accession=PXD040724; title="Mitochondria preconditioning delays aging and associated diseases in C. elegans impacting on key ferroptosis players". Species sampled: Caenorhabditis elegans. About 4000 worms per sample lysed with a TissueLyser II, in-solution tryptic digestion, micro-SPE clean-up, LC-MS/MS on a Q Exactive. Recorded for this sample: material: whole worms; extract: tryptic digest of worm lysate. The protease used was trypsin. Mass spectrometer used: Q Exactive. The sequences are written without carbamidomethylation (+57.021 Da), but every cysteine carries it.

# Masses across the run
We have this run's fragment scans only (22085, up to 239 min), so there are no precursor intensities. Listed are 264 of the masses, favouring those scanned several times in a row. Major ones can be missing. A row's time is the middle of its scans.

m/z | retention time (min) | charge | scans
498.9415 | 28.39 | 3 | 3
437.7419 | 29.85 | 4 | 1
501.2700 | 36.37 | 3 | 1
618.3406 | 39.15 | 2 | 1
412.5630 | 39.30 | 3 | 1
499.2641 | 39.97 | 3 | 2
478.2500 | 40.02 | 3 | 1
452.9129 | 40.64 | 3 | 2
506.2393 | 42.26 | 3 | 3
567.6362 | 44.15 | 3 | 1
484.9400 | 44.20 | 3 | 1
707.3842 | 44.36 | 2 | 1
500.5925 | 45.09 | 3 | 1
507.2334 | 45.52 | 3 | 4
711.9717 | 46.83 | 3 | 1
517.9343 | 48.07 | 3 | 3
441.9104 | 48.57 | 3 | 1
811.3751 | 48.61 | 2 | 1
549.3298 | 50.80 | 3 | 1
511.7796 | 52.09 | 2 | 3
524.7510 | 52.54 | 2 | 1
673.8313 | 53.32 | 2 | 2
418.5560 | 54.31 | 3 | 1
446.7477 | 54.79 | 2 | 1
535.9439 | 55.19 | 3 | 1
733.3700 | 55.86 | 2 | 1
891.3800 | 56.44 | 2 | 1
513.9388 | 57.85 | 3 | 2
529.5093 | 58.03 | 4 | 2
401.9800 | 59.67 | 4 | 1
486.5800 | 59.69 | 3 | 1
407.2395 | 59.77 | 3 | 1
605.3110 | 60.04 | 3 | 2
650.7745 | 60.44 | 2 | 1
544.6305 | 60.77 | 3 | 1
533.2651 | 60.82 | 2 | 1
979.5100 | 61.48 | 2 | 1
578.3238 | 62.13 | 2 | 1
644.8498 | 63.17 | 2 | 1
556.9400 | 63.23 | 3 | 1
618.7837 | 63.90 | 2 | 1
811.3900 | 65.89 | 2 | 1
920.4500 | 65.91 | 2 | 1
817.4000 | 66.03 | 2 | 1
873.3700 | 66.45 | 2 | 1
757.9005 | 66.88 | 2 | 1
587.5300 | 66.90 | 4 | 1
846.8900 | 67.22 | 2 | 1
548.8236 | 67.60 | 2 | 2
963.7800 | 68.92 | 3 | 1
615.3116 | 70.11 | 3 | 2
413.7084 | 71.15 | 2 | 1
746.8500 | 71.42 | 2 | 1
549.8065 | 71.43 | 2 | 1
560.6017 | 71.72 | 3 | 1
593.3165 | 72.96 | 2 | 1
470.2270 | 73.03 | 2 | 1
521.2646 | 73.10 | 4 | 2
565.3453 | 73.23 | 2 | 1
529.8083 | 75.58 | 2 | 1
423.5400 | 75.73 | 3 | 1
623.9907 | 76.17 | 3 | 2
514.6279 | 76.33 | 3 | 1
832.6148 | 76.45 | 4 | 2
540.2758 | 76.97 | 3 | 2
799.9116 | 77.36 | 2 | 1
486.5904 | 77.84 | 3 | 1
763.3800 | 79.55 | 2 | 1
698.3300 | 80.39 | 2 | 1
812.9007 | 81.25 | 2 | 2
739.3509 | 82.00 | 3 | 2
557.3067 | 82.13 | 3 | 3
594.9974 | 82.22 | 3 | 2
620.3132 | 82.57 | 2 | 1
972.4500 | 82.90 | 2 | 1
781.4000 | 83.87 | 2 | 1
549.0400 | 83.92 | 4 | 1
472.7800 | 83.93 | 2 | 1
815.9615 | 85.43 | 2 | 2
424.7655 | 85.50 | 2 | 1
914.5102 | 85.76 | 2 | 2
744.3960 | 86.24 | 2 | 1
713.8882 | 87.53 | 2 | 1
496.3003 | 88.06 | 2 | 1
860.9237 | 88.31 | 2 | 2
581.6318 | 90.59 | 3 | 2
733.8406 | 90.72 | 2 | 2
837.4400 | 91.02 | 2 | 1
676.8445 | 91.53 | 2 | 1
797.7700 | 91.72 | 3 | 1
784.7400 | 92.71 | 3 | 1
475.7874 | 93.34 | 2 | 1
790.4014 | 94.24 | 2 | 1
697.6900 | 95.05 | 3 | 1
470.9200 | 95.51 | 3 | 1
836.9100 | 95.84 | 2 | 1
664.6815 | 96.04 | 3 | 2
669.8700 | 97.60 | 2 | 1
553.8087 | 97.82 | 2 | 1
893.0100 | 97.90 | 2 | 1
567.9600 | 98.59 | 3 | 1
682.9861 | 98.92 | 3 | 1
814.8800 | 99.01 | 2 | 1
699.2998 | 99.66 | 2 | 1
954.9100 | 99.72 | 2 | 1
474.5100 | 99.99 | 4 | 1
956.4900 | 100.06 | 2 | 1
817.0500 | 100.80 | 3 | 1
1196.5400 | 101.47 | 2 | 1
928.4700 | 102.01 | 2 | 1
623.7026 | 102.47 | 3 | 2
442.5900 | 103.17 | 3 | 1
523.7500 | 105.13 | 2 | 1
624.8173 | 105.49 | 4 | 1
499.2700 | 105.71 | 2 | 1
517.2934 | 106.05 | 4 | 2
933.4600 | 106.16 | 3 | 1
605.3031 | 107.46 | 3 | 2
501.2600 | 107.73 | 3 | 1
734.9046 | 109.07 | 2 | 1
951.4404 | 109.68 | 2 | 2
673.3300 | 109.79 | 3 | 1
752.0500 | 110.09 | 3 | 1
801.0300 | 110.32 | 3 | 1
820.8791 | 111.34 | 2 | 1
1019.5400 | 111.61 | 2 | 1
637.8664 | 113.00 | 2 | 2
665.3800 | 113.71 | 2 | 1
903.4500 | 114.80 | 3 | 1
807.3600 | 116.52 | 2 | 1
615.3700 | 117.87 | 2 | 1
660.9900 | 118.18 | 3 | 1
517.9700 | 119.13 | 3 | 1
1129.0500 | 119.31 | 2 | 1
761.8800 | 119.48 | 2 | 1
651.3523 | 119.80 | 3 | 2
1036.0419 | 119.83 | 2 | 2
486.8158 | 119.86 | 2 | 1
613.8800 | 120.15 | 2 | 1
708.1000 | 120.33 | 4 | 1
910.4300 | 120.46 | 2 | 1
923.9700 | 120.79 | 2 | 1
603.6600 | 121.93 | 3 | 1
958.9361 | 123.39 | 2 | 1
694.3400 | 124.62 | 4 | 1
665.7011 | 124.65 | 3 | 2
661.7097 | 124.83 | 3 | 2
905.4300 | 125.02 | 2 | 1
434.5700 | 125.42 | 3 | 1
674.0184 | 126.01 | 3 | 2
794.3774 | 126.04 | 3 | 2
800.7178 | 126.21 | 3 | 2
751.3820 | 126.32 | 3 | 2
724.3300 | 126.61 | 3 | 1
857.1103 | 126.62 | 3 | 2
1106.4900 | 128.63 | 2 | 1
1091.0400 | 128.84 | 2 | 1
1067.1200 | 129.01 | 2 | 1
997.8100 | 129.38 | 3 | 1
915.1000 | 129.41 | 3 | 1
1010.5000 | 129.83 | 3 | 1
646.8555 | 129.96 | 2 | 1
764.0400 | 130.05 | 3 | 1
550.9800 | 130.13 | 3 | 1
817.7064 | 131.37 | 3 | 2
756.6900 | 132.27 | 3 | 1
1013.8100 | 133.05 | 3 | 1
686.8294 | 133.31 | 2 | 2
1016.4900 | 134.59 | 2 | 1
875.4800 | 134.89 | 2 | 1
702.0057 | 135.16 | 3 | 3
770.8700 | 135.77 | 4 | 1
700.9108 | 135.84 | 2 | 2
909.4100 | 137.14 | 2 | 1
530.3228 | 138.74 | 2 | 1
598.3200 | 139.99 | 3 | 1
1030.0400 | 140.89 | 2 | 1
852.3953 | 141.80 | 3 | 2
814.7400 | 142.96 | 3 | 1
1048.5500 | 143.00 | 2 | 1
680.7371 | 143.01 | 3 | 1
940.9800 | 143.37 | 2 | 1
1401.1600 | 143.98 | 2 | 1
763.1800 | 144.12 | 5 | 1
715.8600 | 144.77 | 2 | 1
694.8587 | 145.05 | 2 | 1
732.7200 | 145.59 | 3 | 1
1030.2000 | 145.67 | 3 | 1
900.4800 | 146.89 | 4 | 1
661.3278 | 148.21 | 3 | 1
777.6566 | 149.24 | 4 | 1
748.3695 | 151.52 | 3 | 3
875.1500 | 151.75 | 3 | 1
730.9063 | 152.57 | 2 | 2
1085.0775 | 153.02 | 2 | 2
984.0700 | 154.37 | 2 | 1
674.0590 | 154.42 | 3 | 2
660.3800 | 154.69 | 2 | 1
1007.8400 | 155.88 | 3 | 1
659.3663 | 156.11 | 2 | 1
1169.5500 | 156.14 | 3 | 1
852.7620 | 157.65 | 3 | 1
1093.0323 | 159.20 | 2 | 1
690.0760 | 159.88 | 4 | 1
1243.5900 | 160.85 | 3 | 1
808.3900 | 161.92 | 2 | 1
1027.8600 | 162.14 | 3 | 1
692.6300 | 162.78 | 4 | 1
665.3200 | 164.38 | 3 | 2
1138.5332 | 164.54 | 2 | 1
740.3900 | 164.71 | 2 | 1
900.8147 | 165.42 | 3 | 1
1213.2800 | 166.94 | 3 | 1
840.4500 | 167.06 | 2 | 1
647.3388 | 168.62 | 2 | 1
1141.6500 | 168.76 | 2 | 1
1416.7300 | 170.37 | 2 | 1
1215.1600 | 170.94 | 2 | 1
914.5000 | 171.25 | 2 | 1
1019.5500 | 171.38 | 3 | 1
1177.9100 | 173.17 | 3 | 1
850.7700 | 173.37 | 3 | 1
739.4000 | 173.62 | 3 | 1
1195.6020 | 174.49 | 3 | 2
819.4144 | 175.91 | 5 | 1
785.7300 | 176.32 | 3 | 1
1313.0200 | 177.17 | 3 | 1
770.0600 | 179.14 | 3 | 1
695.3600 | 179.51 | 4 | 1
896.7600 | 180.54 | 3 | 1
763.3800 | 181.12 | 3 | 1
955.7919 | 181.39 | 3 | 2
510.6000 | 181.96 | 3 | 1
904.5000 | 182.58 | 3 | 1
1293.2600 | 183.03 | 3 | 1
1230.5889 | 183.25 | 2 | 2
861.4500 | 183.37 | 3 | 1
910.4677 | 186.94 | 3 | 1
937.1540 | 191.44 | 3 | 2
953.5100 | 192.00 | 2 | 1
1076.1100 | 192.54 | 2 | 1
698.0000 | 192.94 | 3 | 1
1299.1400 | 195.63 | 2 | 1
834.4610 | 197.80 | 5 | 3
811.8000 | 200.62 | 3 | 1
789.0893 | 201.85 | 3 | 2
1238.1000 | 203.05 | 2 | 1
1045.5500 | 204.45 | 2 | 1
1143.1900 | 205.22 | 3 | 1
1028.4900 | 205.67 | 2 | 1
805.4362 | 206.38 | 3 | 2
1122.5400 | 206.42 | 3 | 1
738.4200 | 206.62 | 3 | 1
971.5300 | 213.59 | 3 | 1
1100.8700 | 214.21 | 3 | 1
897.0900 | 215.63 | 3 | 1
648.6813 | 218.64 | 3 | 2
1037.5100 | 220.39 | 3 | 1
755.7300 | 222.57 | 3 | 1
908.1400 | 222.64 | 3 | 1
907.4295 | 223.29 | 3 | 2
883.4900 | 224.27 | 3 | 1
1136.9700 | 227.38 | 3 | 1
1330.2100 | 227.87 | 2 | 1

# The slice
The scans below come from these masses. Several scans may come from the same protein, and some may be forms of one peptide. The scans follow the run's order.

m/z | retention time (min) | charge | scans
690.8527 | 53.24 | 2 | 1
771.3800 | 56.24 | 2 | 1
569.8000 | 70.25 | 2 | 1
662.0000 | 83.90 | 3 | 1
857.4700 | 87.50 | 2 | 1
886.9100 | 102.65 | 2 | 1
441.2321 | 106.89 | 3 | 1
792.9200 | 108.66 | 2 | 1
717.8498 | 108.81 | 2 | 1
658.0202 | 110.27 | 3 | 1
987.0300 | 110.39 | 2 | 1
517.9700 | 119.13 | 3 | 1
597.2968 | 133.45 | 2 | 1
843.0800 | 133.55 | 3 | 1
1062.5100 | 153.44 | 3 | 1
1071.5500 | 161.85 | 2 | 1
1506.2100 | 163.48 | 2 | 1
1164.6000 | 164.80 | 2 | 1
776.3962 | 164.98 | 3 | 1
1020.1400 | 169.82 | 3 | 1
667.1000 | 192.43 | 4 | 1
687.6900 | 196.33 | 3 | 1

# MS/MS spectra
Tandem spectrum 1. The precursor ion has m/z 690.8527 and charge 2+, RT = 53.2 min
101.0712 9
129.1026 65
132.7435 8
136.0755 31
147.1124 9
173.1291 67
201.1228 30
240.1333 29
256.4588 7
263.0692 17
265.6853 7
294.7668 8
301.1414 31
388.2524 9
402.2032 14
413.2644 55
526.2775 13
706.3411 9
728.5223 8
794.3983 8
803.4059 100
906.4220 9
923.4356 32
Annotated peaks: 101.0712 is imm(Q), 129.1026 is y1-18, 147.1124 is y1, 173.1291 is a2, 201.1228 is b2, 388.2524 is y3, 402.2032 is b7-18(2+), 526.2775 is y9(2+), 794.3983 is y7, 906.4220 is y8-17, 923.4356 is y8
Top candidate: SIEKEFSGDLQK (very high, 99%)
Source protein: Annexin (nex-1, G5EEA8)

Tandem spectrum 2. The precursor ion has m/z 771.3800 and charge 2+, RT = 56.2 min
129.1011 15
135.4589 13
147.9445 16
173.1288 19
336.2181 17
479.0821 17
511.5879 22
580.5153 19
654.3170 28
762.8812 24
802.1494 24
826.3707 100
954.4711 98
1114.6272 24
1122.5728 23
Annotated peaks: 173.1288 is a2, 654.3170 is y6, 826.3707 is y8, 954.4711 is y9
Top candidate: SLADTVKGDTSGAYR with an M+1 precursor (low, 60%); or anything else (low, 40%)
Source protein: Annexin (nex-1, G5EEA8), if the peptide is right

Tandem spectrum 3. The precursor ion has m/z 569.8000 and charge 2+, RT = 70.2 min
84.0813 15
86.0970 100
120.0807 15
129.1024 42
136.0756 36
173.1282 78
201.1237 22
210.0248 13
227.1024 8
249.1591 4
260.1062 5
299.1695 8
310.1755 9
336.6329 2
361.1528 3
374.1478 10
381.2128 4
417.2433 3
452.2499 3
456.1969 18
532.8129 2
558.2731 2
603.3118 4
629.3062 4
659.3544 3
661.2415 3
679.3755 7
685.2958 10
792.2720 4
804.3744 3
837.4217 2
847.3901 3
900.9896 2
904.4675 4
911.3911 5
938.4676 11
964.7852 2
Annotated peaks: 84.0813 is imm(K-17), 86.0970 is imm(L/I), 136.0756 is imm(Y), 173.1282 is a2, 201.1237 is b2, 260.1062 is internal VC, 299.1695 is internal NIA, 310.1755 is y2, 361.1528 is b3, 374.1478 is internal CVN, 381.2128 is y3, 452.2499 is y4, 679.3755 is y6, 938.4676 is y8
Top candidate: TVCVNIAAKY (very high, 99%)
Source protein: Aldehyde dehydrogenase domain-containing protein (alh-10, Q18822)

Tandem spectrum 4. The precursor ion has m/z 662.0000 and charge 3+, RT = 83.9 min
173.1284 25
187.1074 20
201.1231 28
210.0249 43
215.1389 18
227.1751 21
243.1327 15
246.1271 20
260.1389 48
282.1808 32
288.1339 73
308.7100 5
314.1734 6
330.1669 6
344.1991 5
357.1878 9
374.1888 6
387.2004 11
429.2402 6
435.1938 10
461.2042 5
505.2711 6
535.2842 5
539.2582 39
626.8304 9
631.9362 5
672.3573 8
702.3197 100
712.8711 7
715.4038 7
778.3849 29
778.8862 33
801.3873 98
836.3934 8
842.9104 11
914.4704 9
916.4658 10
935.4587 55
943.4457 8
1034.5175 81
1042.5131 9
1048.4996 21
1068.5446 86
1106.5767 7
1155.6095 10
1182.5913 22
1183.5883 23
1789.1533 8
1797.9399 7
Annotated peaks: 173.1284 is internal SL-28, 187.1074 is b2, 201.1231 is internal SL, 215.1389 is internal LE-28, 243.1327 is internal LE, 282.1808 is b3-18, 330.1669 is internal SLE, 357.1878 is internal GGKN, 374.1888 is internal MGGK, 429.2402 is b4, 435.1938 is y3-17, 461.2042 is internal SLEM, 539.2582 is y4, 702.3197 is y5, 712.8711 is y13(2+), 778.3849 is y14(2+), 778.8862 is y14(2+) M+1, 801.3873 is y6, 842.9104 is y15(2+), 914.4704 is y7, 916.4658 is b9, 1068.5446 is y9, 1182.5913 is y10, 1183.5883 is y10 M+1
Top candidate: VSLEMGGKNPGIVYSNYR (very high, 99%)
Source protein: Aldehyde dehydrogenase domain-containing protein (alh-10, Q18822)

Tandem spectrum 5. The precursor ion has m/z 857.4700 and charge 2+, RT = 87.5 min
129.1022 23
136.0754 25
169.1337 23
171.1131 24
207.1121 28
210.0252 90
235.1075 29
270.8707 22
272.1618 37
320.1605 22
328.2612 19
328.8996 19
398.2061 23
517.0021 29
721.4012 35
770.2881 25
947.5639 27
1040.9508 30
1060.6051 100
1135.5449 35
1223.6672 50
Annotated peaks: 129.1022 is y1-18, 136.0754 is imm(Y), 171.1131 is b2, 272.1618 is b3, 320.1605 is internal TFA, 721.4012 is y13(2+), 1060.6051 is y10, 1223.6672 is y11
Top candidate: AVTFAYNGTIASTLRK with an M+1 precursor (high, 90%)
Source protein: Cytochrome b-c1 complex subunit 7 (CELE_T02H6.11, Q9N5E4)

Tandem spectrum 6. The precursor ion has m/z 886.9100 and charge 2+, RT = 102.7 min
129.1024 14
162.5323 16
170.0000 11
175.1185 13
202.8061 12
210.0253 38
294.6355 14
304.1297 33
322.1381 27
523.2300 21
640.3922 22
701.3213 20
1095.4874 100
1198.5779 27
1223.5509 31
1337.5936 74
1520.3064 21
Annotated peaks: 175.1185 is y1, 304.1297 is b3-18, 322.1381 is b3, 523.2300 is y4, 1095.4874 is y9, 1223.5509 is y10, 1337.5936 is y11
Top candidate: SSFLNQGEICLCTSR with an M+1 precursor (high, 90%)
Source protein: Aldehyde dehydrogenase domain-containing protein (alh-10, Q18822)

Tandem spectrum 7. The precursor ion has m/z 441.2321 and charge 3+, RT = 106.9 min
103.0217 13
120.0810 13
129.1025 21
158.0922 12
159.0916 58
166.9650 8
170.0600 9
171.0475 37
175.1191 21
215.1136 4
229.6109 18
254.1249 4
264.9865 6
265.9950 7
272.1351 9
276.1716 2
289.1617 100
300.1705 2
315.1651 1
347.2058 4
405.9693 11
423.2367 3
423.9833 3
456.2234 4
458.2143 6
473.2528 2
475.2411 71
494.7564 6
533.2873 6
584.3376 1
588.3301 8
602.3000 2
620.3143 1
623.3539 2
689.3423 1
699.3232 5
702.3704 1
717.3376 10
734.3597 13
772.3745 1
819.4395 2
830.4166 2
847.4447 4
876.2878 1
Annotated peaks: 120.0810 is imm(F), 158.0922 is y1-17, 159.0916 is imm(W), 175.1191 is y1, 215.1136 is y2-17, 229.6109 is y4-17(2+), 272.1351 is y3-17, 276.1716 is b2, 289.1617 is y3, 300.1705 is internal LW, 315.1651 is internal SNL, 347.2058 is b3, 458.2143 is y4-17, 475.2411 is y4, 533.2873 is b4, 588.3301 is y5, 602.3000 is b5-18, 620.3143 is b5, 702.3704 is y6, 717.3376 is b6-17, 734.3597 is b6, 772.3745 is y7-17, 830.4166 is b7-17, 847.4447 is b7
Top candidate: KFAWSNLWGGR (very high, 99%)
Source protein: Cytochrome b-c1 complex subunit 7 (CELE_T02H6.11, Q9N5E4)

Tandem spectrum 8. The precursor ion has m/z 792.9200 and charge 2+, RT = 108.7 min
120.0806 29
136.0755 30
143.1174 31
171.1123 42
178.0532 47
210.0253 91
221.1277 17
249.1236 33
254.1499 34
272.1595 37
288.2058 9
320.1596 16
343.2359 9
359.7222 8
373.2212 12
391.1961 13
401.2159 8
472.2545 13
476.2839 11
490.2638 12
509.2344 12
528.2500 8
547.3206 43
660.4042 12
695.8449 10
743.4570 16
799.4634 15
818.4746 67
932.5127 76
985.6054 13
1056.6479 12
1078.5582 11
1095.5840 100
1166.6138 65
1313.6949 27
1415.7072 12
Annotated peaks: 120.0806 is imm(F), 136.0755 is imm(Y), 143.1174 is a2, 171.1123 is b2, 221.1277 is internal TF-28, 249.1236 is internal TF, 254.1499 is b3-18, 272.1595 is b3, 288.2058 is y2, 320.1596 is internal TFA, 401.2159 is b4-18, 472.2545 is b5-18, 476.2839 is y4, 490.2638 is b5, 547.3206 is y5, 660.4042 is y6, 818.4746 is y8, 932.5127 is y9, 1078.5582 is y10-17, 1095.5840 is y10, 1166.6138 is y11, 1313.6949 is y12
Top candidate: AVTFAYNGTIASTLR (very high, 99%)
Source protein: Cytochrome b-c1 complex subunit 7 (CELE_T02H6.11, Q9N5E4)

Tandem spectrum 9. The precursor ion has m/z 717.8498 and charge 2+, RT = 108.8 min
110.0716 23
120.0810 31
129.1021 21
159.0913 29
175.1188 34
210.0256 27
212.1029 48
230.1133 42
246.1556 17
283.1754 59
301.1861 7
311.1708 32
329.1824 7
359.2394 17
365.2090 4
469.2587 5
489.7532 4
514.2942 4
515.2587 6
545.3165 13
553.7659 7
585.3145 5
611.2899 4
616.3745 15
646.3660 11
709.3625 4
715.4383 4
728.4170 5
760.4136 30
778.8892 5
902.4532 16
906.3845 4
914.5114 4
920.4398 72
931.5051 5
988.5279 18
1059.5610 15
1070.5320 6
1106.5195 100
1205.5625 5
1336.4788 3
Annotated peaks: 159.0913 is imm(W), 175.1188 is y1, 212.1029 is b3-18, 230.1133 is b3, 246.1556 is y2, 301.1861 is a4, 311.1708 is b4-18, 329.1824 is b4, 359.2394 is y3, 515.2587 is b5, 545.3165 is y4, 553.7659 is y8(2+), 646.3660 is y5, 760.4136 is y6, 920.4398 is y7, 1106.5195 is y8
Top candidate: AGTVWCNTWLAR (very high, 99%)
Source protein: Aldehyde dehydrogenase domain-containing protein (alh-10, Q18822)

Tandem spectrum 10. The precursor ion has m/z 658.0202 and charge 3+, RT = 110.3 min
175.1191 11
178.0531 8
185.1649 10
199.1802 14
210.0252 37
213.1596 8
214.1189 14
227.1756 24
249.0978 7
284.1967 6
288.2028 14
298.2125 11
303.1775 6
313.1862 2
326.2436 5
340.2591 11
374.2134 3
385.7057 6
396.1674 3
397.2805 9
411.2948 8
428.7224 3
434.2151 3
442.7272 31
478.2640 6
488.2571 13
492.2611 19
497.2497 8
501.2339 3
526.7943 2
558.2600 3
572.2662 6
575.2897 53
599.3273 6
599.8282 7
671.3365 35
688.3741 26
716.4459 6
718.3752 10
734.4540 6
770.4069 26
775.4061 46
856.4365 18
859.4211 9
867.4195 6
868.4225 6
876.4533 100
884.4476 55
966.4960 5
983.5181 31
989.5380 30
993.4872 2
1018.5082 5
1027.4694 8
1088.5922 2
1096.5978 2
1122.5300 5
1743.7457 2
Annotated peaks: 175.1191 is y1, 185.1649 is internal VI-28, 213.1596 is internal VI, 214.1189 is internal VN, 303.1775 is y2, 313.1862 is internal VVN, 374.2134 is y3, 385.7057 is b8(2+), 434.2151 is b9-17(2+), 442.7272 is b9(2+), 488.2571 is y4, 492.2611 is b10(2+), 501.2339 is b5, 558.2600 is y5-17, 572.2662 is b6, 575.2897 is y5, 599.3273 is b12(2+), 599.8282 is b12(2+) M+1, 671.3365 is b7, 688.3741 is y6, 770.4069 is b8, 775.4061 is y7, 859.4211 is y8-17, 867.4195 is b9-17, 868.4225 is b9-17 M+1, 876.4533 is y8, 884.4476 is b9, 966.4960 is b10-17, 983.5181 is b10, 989.5380 is y9, 1096.5978 is b11
Top candidate: AGEKDAVVNVITSISNAQR (very high, 99%)
Source protein: Annexin (nex-1, G5EEA8)

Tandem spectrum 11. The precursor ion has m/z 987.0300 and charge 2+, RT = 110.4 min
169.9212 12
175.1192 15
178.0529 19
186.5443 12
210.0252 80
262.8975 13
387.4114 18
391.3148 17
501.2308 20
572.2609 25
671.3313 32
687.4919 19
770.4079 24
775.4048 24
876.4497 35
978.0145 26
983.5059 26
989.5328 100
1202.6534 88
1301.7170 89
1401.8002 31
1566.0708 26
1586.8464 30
Annotated peaks: 175.1192 is y1, 501.2308 is b5, 572.2609 is b6, 671.3313 is b7, 770.4079 is b8, 775.4048 is y7, 876.4497 is y8, 978.0145 is precursor-17(2+), 983.5059 is b10, 989.5328 is y9, 1202.6534 is y11, 1301.7170 is y12, 1586.8464 is y15
Top candidate: AGEKDAVVNVITSISNAQR with an M+1 precursor (very high, 99%)
Source protein: Annexin (nex-1, G5EEA8)

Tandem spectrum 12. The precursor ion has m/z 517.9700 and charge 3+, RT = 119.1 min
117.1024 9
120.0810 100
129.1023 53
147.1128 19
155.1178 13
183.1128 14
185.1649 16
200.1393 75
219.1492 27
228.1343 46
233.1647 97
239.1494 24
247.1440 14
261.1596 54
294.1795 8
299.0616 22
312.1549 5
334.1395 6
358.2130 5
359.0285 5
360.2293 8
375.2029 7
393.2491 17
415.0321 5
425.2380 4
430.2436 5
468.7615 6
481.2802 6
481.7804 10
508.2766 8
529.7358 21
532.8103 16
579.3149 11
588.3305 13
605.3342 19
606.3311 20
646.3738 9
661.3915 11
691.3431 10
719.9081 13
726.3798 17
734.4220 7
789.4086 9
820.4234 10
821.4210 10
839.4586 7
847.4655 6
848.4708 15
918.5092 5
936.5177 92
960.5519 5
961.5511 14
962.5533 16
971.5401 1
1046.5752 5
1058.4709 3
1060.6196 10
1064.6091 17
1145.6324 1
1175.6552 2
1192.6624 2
Annotated peaks: 120.0810 is imm(F), 129.1023 is y1-18, 147.1128 is y1, 200.1393 is internal VQ-28, 219.1492 is internal FV-28, 228.1343 is internal VQ, 233.1647 is a2, 247.1440 is internal FV, 261.1596 is b2, 334.1395 is internal FAD, 358.2130 is internal PIF, 360.2293 is b3, 375.2029 is internal FVQ, 393.2491 is y3, 468.7615 is y8(2+), 508.2766 is y4, 532.8103 is y9(2+), 579.3149 is y5, 588.3305 is y10-17(2+), 646.3738 is y11(2+), 691.3431 is internal PIFADF, 719.9081 is y12(2+), 726.3798 is y6, 839.4586 is y7, 918.5092 is y8-18, 936.5177 is y8, 1064.6091 is y9, 1175.6552 is y10-17, 1192.6624 is y10
Top candidate: LFVQKPIFADFVK (very high, 99%)
Source protein: Aldehyde dehydrogenase domain-containing protein (alh-10, Q18822)

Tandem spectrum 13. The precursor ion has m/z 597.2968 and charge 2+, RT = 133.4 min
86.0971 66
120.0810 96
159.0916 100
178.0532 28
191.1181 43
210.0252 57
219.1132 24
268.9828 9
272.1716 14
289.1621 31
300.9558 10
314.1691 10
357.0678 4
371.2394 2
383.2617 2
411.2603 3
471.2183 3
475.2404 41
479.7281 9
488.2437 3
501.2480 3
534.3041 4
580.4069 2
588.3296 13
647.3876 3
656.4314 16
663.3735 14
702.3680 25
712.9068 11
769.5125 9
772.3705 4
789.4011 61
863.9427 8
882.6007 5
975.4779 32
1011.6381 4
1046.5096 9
Against scan 7, this peptide measures about 128.10 Da lighter. Recurring here: scan 7's y3, y4, y5 and y6. Moved by the same mass: that scan's b3 to 219.1132 (b2 here).
Annotated peaks: 86.0971 is imm(L/I), 120.0810 is imm(F), 159.0916 is imm(W), 191.1181 is a2, 219.1132 is b2, 289.1621 is y3, 475.2404 is y4, 479.7281 is y8-17(2+), 488.2437 is y8(2+), 501.2480 is internal WSNL, 588.3296 is y5, 702.3680 is y6, 772.3705 is y7-17, 789.4011 is y7, 975.4779 is y8, 1046.5096 is y9
Top candidate: FAWSNLWGGR (very high, 99%)
Source protein: Cytochrome b-c1 complex subunit 7 (CELE_T02H6.11, Q9N5E4)

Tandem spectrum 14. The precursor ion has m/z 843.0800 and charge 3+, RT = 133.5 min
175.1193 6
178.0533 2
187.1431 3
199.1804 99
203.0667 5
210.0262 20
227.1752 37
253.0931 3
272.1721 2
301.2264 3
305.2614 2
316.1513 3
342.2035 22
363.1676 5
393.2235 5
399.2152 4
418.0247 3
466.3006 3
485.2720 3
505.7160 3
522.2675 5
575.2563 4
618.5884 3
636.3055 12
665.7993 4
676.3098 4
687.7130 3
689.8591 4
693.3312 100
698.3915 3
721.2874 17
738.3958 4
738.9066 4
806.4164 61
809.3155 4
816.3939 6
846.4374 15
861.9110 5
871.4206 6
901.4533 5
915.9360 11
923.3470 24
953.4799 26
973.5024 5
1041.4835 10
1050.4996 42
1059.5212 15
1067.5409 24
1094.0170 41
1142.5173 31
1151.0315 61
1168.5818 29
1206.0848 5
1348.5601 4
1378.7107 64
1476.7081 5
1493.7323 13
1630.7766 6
Annotated peaks: 175.1193 is y1, 199.1804 is a2, 203.0667 is internal DS, 227.1752 is b2, 253.0931 is internal HD, 316.1513 is internal IDS, 342.2035 is b3, 363.1676 is internal TNF, 393.2235 is y3, 522.2675 is y4, 575.2563 is b10(2+), 636.3055 is y5, 676.3098 is y6-17, 689.8591 is y12(2+), 693.3312 is y6, 721.2874 is internal PNEQHD, 806.4164 is y7, 871.4206 is y15-17(2+), 953.4799 is y8, 1041.4835 is y18-17(2+), 1050.4996 is y9-17, 1067.5409 is y9, 1142.5173 is y20-17(2+), 1151.0315 is y20(2+), 1168.5818 is y10, 1378.7107 is y12, 1476.7081 is y13-17, 1493.7323 is y13, 1630.7766 is y14
Top candidate: LIDSPNEQHDPLTNFIGNEFAR (very high, 99%)
Source protein: Aldehyde dehydrogenase domain-containing protein (alh-10, Q18822)

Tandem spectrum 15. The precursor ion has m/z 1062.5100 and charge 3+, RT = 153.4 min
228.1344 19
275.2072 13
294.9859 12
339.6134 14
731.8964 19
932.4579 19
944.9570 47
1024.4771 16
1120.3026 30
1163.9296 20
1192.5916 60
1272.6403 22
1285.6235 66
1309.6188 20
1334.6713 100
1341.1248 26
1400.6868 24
Annotated peaks: 275.2072 is y2, 731.8964 is y12(2+), 1192.5916 is y19(2+), 1285.6235 is y20(2+), 1334.6713 is y11, 1341.1248 is y21-17(2+)
Top candidate: AEWTQWDQESWYLKPYLDEIEAEKK (low, 60%); or anything else (low, 40%)
Source protein: Cytochrome b-c1 complex subunit 7 (CELE_T02H6.11, Q9N5E4), if the peptide is right

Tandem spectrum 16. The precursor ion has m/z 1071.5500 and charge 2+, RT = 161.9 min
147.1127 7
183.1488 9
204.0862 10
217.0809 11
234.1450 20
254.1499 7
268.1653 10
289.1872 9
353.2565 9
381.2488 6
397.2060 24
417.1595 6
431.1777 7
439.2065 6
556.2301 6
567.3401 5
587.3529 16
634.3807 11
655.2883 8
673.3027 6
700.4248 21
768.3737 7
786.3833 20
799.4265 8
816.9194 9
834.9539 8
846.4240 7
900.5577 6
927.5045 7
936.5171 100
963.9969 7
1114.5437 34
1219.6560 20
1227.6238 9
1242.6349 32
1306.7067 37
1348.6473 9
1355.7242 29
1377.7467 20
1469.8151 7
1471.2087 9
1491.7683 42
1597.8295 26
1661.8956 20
Annotated peaks: 147.1127 is y1, 217.0809 is b2, 234.1450 is y2, 397.2060 is y3, 431.1777 is b4, 655.2883 is b6-18, 673.3027 is b6, 768.3737 is b7-18, 786.3833 is b7, 799.4265 is y13(2+), 1114.5437 is y9, 1227.6238 is b11, 1242.6349 is y10, 1355.7242 is y11, 1597.8295 is y13
Top candidate: SEVDLELIKAEFQELYSK with an M+1 precursor (very high, 99%)
Source protein: Annexin (nex-1, G5EEA8)

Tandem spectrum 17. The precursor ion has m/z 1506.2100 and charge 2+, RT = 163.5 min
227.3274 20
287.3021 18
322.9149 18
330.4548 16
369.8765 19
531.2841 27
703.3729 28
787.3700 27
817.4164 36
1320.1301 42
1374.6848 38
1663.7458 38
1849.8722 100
Annotated peaks: 531.2841 is y4, 703.3729 is y6, 787.3700 is b8-17, 817.4164 is y7, 1374.6848 is y12, 1663.7458 is y15, 1849.8722 is y16
Top candidate: ANSTPYGLSATVWSSDSDELLNTANELR (low, 60%); or anything else (low, 40%)
Source protein: Aldehyde dehydrogenase domain-containing protein (alh-10, Q18822), if the peptide is right

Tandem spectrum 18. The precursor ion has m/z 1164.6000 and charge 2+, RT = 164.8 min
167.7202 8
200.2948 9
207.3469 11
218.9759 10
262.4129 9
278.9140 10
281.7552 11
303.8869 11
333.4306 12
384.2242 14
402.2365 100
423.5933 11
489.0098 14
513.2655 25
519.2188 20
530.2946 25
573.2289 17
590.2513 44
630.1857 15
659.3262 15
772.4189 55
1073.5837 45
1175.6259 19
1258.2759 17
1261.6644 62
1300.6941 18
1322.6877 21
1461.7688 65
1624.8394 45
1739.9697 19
Annotated peaks: 384.2242 is y4-18, 402.2365 is y4, 513.2655 is y5-17, 519.2188 is b5, 530.2946 is y5, 573.2289 is b6-17, 590.2513 is b6, 659.3262 is y6, 772.4189 is y7, 1073.5837 is y10, 1261.6644 is y12, 1461.7688 is y14, 1624.8394 is y15
Top candidate: DFANAALYSLSTSTILEQPTGK with an M+1 precursor (high, 90%)
Source protein: Aldehyde dehydrogenase domain-containing protein (alh-10, Q18822)

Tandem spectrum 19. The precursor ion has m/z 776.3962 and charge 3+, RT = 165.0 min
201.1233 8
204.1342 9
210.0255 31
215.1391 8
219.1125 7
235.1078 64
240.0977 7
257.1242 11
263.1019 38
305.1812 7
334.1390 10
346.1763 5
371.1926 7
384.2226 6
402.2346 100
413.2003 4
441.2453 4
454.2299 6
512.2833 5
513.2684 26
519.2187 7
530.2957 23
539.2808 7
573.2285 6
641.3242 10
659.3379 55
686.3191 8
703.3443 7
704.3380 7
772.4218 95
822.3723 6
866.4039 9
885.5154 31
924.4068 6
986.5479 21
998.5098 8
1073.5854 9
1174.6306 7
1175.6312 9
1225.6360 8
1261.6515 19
Annotated peaks: 201.1233 is internal SL, 204.1342 is y2, 215.1391 is internal TI, 219.1125 is internal FA, 235.1078 is a2, 257.1242 is internal ANA, 263.1019 is b2, 305.1812 is y3, 334.1390 is b3, 371.1926 is internal LEQ, 384.2226 is y4-18, 402.2346 is y4, 512.2833 is y5-18, 513.2684 is y5-17, 519.2187 is b5, 530.2957 is y5, 573.2285 is b6-17, 641.3242 is y6-18, 659.3379 is y6, 686.3191 is b7-17, 703.3443 is b7, 772.4218 is y7, 866.4039 is b8, 885.5154 is y8, 986.5479 is y9, 1073.5854 is y10, 1174.6306 is y11, 1175.6312 is y11 M+1, 1261.6515 is y12
Top candidate: DFANAALYSLSTSTILEQPTGK (very high, 99%)
Source protein: Aldehyde dehydrogenase domain-containing protein (alh-10, Q18822)

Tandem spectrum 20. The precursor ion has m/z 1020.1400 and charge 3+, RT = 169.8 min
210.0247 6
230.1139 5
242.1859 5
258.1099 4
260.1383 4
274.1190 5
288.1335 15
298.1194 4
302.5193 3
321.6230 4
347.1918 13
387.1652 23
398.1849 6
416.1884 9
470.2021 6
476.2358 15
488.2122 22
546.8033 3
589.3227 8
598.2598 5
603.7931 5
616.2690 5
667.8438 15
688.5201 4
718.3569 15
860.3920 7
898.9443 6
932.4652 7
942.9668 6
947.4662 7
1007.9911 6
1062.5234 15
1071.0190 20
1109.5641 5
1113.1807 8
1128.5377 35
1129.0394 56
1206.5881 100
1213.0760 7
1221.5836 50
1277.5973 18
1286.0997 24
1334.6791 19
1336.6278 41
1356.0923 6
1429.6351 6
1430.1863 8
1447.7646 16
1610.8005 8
Annotated peaks: 230.1139 is internal TQ, 242.1859 is internal LK, 258.1099 is internal QE, 260.1383 is internal WT-28, 274.1190 is internal SW, 288.1335 is internal WT, 347.1918 is y3, 387.1652 is b3, 416.1884 is internal WTQ, 470.2021 is b4-18, 476.2358 is y4, 488.2122 is b4, 589.3227 is y5, 598.2598 is b5-18, 603.7931 is y10(2+), 616.2690 is b5, 667.8438 is y11(2+), 718.3569 is y6, 898.9443 is y14(2+), 1062.5234 is y17-17(2+), 1071.0190 is y17(2+), 1128.5377 is y18(2+), 1129.0394 is y18(2+) M+1, 1206.5881 is y10, 1213.0760 is y19-17(2+), 1221.5836 is y19(2+), 1334.6791 is y11, 1356.0923 is b21(2+), 1447.7646 is y12, 1610.8005 is y13
Top candidate: AEWTQWDQESWYLKPYLDEIEAEK with an M+1 precursor (moderate, 75%); or AEWTQ[+0.9840]WDQESWYLKPYLDEIEAEK (very low, 10%); or anything else (very low, 15%)
Either deamidation, or the instrument picked a heavier isotope.
Source protein: Cytochrome b-c1 complex subunit 7 (CELE_T02H6.11, Q9N5E4)

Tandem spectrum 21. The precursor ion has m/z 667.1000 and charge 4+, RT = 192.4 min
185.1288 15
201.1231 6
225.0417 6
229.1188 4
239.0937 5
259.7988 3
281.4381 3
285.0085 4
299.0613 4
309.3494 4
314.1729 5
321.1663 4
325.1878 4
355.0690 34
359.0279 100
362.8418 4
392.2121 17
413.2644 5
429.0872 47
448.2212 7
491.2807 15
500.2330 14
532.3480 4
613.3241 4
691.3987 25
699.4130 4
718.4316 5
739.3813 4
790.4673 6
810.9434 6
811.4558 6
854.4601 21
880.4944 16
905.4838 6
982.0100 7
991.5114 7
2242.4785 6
Annotated peaks: 185.1288 is b2, 314.1729 is b3, 392.2121 is y4, 491.2807 is y5, 500.2330 is b5, 613.3241 is b6, 691.3987 is y7, 790.4673 is y8, 810.9434 is y15(2+), 854.4601 is y16(2+), 982.0100 is y19-18(2+)
Top candidate: ALEADIAGDTSGEFRDLLVSLVTGSK with an M+1 precursor (high, 90%)
Source protein: Annexin (nex-1, G5EEA8)

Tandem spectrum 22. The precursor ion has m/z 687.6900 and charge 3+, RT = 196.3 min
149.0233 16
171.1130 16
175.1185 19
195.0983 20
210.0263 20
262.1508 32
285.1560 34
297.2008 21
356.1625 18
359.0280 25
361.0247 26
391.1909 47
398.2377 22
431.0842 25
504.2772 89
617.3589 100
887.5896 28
Annotated peaks: 171.1130 is b2, 175.1185 is y1, 262.1508 is y2, 285.1560 is b3, 391.1909 is y3, 398.2377 is b4, 504.2772 is y4, 617.3589 is y5
Top candidate: VANLIEEFNDDIAILESR (high, 90%)
Source protein: Aldehyde dehydrogenase domain-containing protein (alh-10, Q18822)

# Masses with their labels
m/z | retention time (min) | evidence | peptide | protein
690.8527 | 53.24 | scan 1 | SIEKEFSGDLQK | nex-1
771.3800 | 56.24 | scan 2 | SLADTVKGDTSGAYR with an M+1 precursor (uncertain) | nex-1, if the peptide is right
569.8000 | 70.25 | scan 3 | TVCVNIAAKY | alh-10
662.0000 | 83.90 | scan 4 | VSLEMGGKNPGIVYSNYR | alh-10
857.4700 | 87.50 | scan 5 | AVTFAYNGTIASTLRK with an M+1 precursor | Cytochrome b-c1 complex subunit 7 (Q9N5E4)
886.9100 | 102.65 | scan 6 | SSFLNQGEICLCTSR with an M+1 precursor | alh-10
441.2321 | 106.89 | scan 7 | KFAWSNLWGGR | Cytochrome b-c1 complex subunit 7 (Q9N5E4)
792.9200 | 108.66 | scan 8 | AVTFAYNGTIASTLR | Cytochrome b-c1 complex subunit 7 (Q9N5E4)
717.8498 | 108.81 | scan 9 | AGTVWCNTWLAR | alh-10
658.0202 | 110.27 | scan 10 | AGEKDAVVNVITSISNAQR | nex-1
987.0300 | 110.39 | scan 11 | AGEKDAVVNVITSISNAQR with an M+1 precursor | nex-1
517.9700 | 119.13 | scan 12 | LFVQKPIFADFVK | alh-10
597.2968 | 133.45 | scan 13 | FAWSNLWGGR | Cytochrome b-c1 complex subunit 7 (Q9N5E4)
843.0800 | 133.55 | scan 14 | LIDSPNEQHDPLTNFIGNEFAR | alh-10
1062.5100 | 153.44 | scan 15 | AEWTQWDQESWYLKPYLDEIEAEKK (uncertain) | Cytochrome b-c1 complex subunit 7 (Q9N5E4), if the peptide is right
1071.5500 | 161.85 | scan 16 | SEVDLELIKAEFQELYSK with an M+1 precursor | nex-1
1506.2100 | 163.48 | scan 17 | ANSTPYGLSATVWSSDSDELLNTANELR (uncertain) | alh-10, if the peptide is right
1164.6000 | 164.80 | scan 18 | DFANAALYSLSTSTILEQPTGK with an M+1 precursor | alh-10
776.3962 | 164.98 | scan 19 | DFANAALYSLSTSTILEQPTGK | alh-10
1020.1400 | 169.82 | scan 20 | AEWTQWDQESWYLKPYLDEIEAEK with an M+1 precursor (uncertain) | Cytochrome b-c1 complex subunit 7 (Q9N5E4)
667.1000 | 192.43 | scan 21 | ALEADIAGDTSGEFRDLLVSLVTGSK with an M+1 precursor | nex-1
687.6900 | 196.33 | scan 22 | VANLIEEFNDDIAILESR | alh-10

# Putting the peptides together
- Scans 1, 10, 11, 16 and 21: 4 peptides of Annexin (nex-1, G5EEA8). These scans cover residues 29-47, 133-158, 222-233 and 275-292 of its 322 residues. Scan 2 may belong here too.
- Scans 3, 4, 6, 9, 12, 14, 18, 19 and 22: 8 peptides of Aldehyde dehydrogenase domain-containing protein (alh-10, Q18822). These scans cover residues 17-38, 94-111, 134-155, 270-287, 297-324, 455-466 and 497-506 of its 506 residues. Scan 17 may belong here too.
- Scans 5, 7, 8, 13 and 20: 5 peptides of Cytochrome b-c1 complex subunit 7 (CELE_T02H6.11, Q9N5E4). These scans cover residues 9-34 and 89-112 of its 130 residues. Scan 15 may belong here too.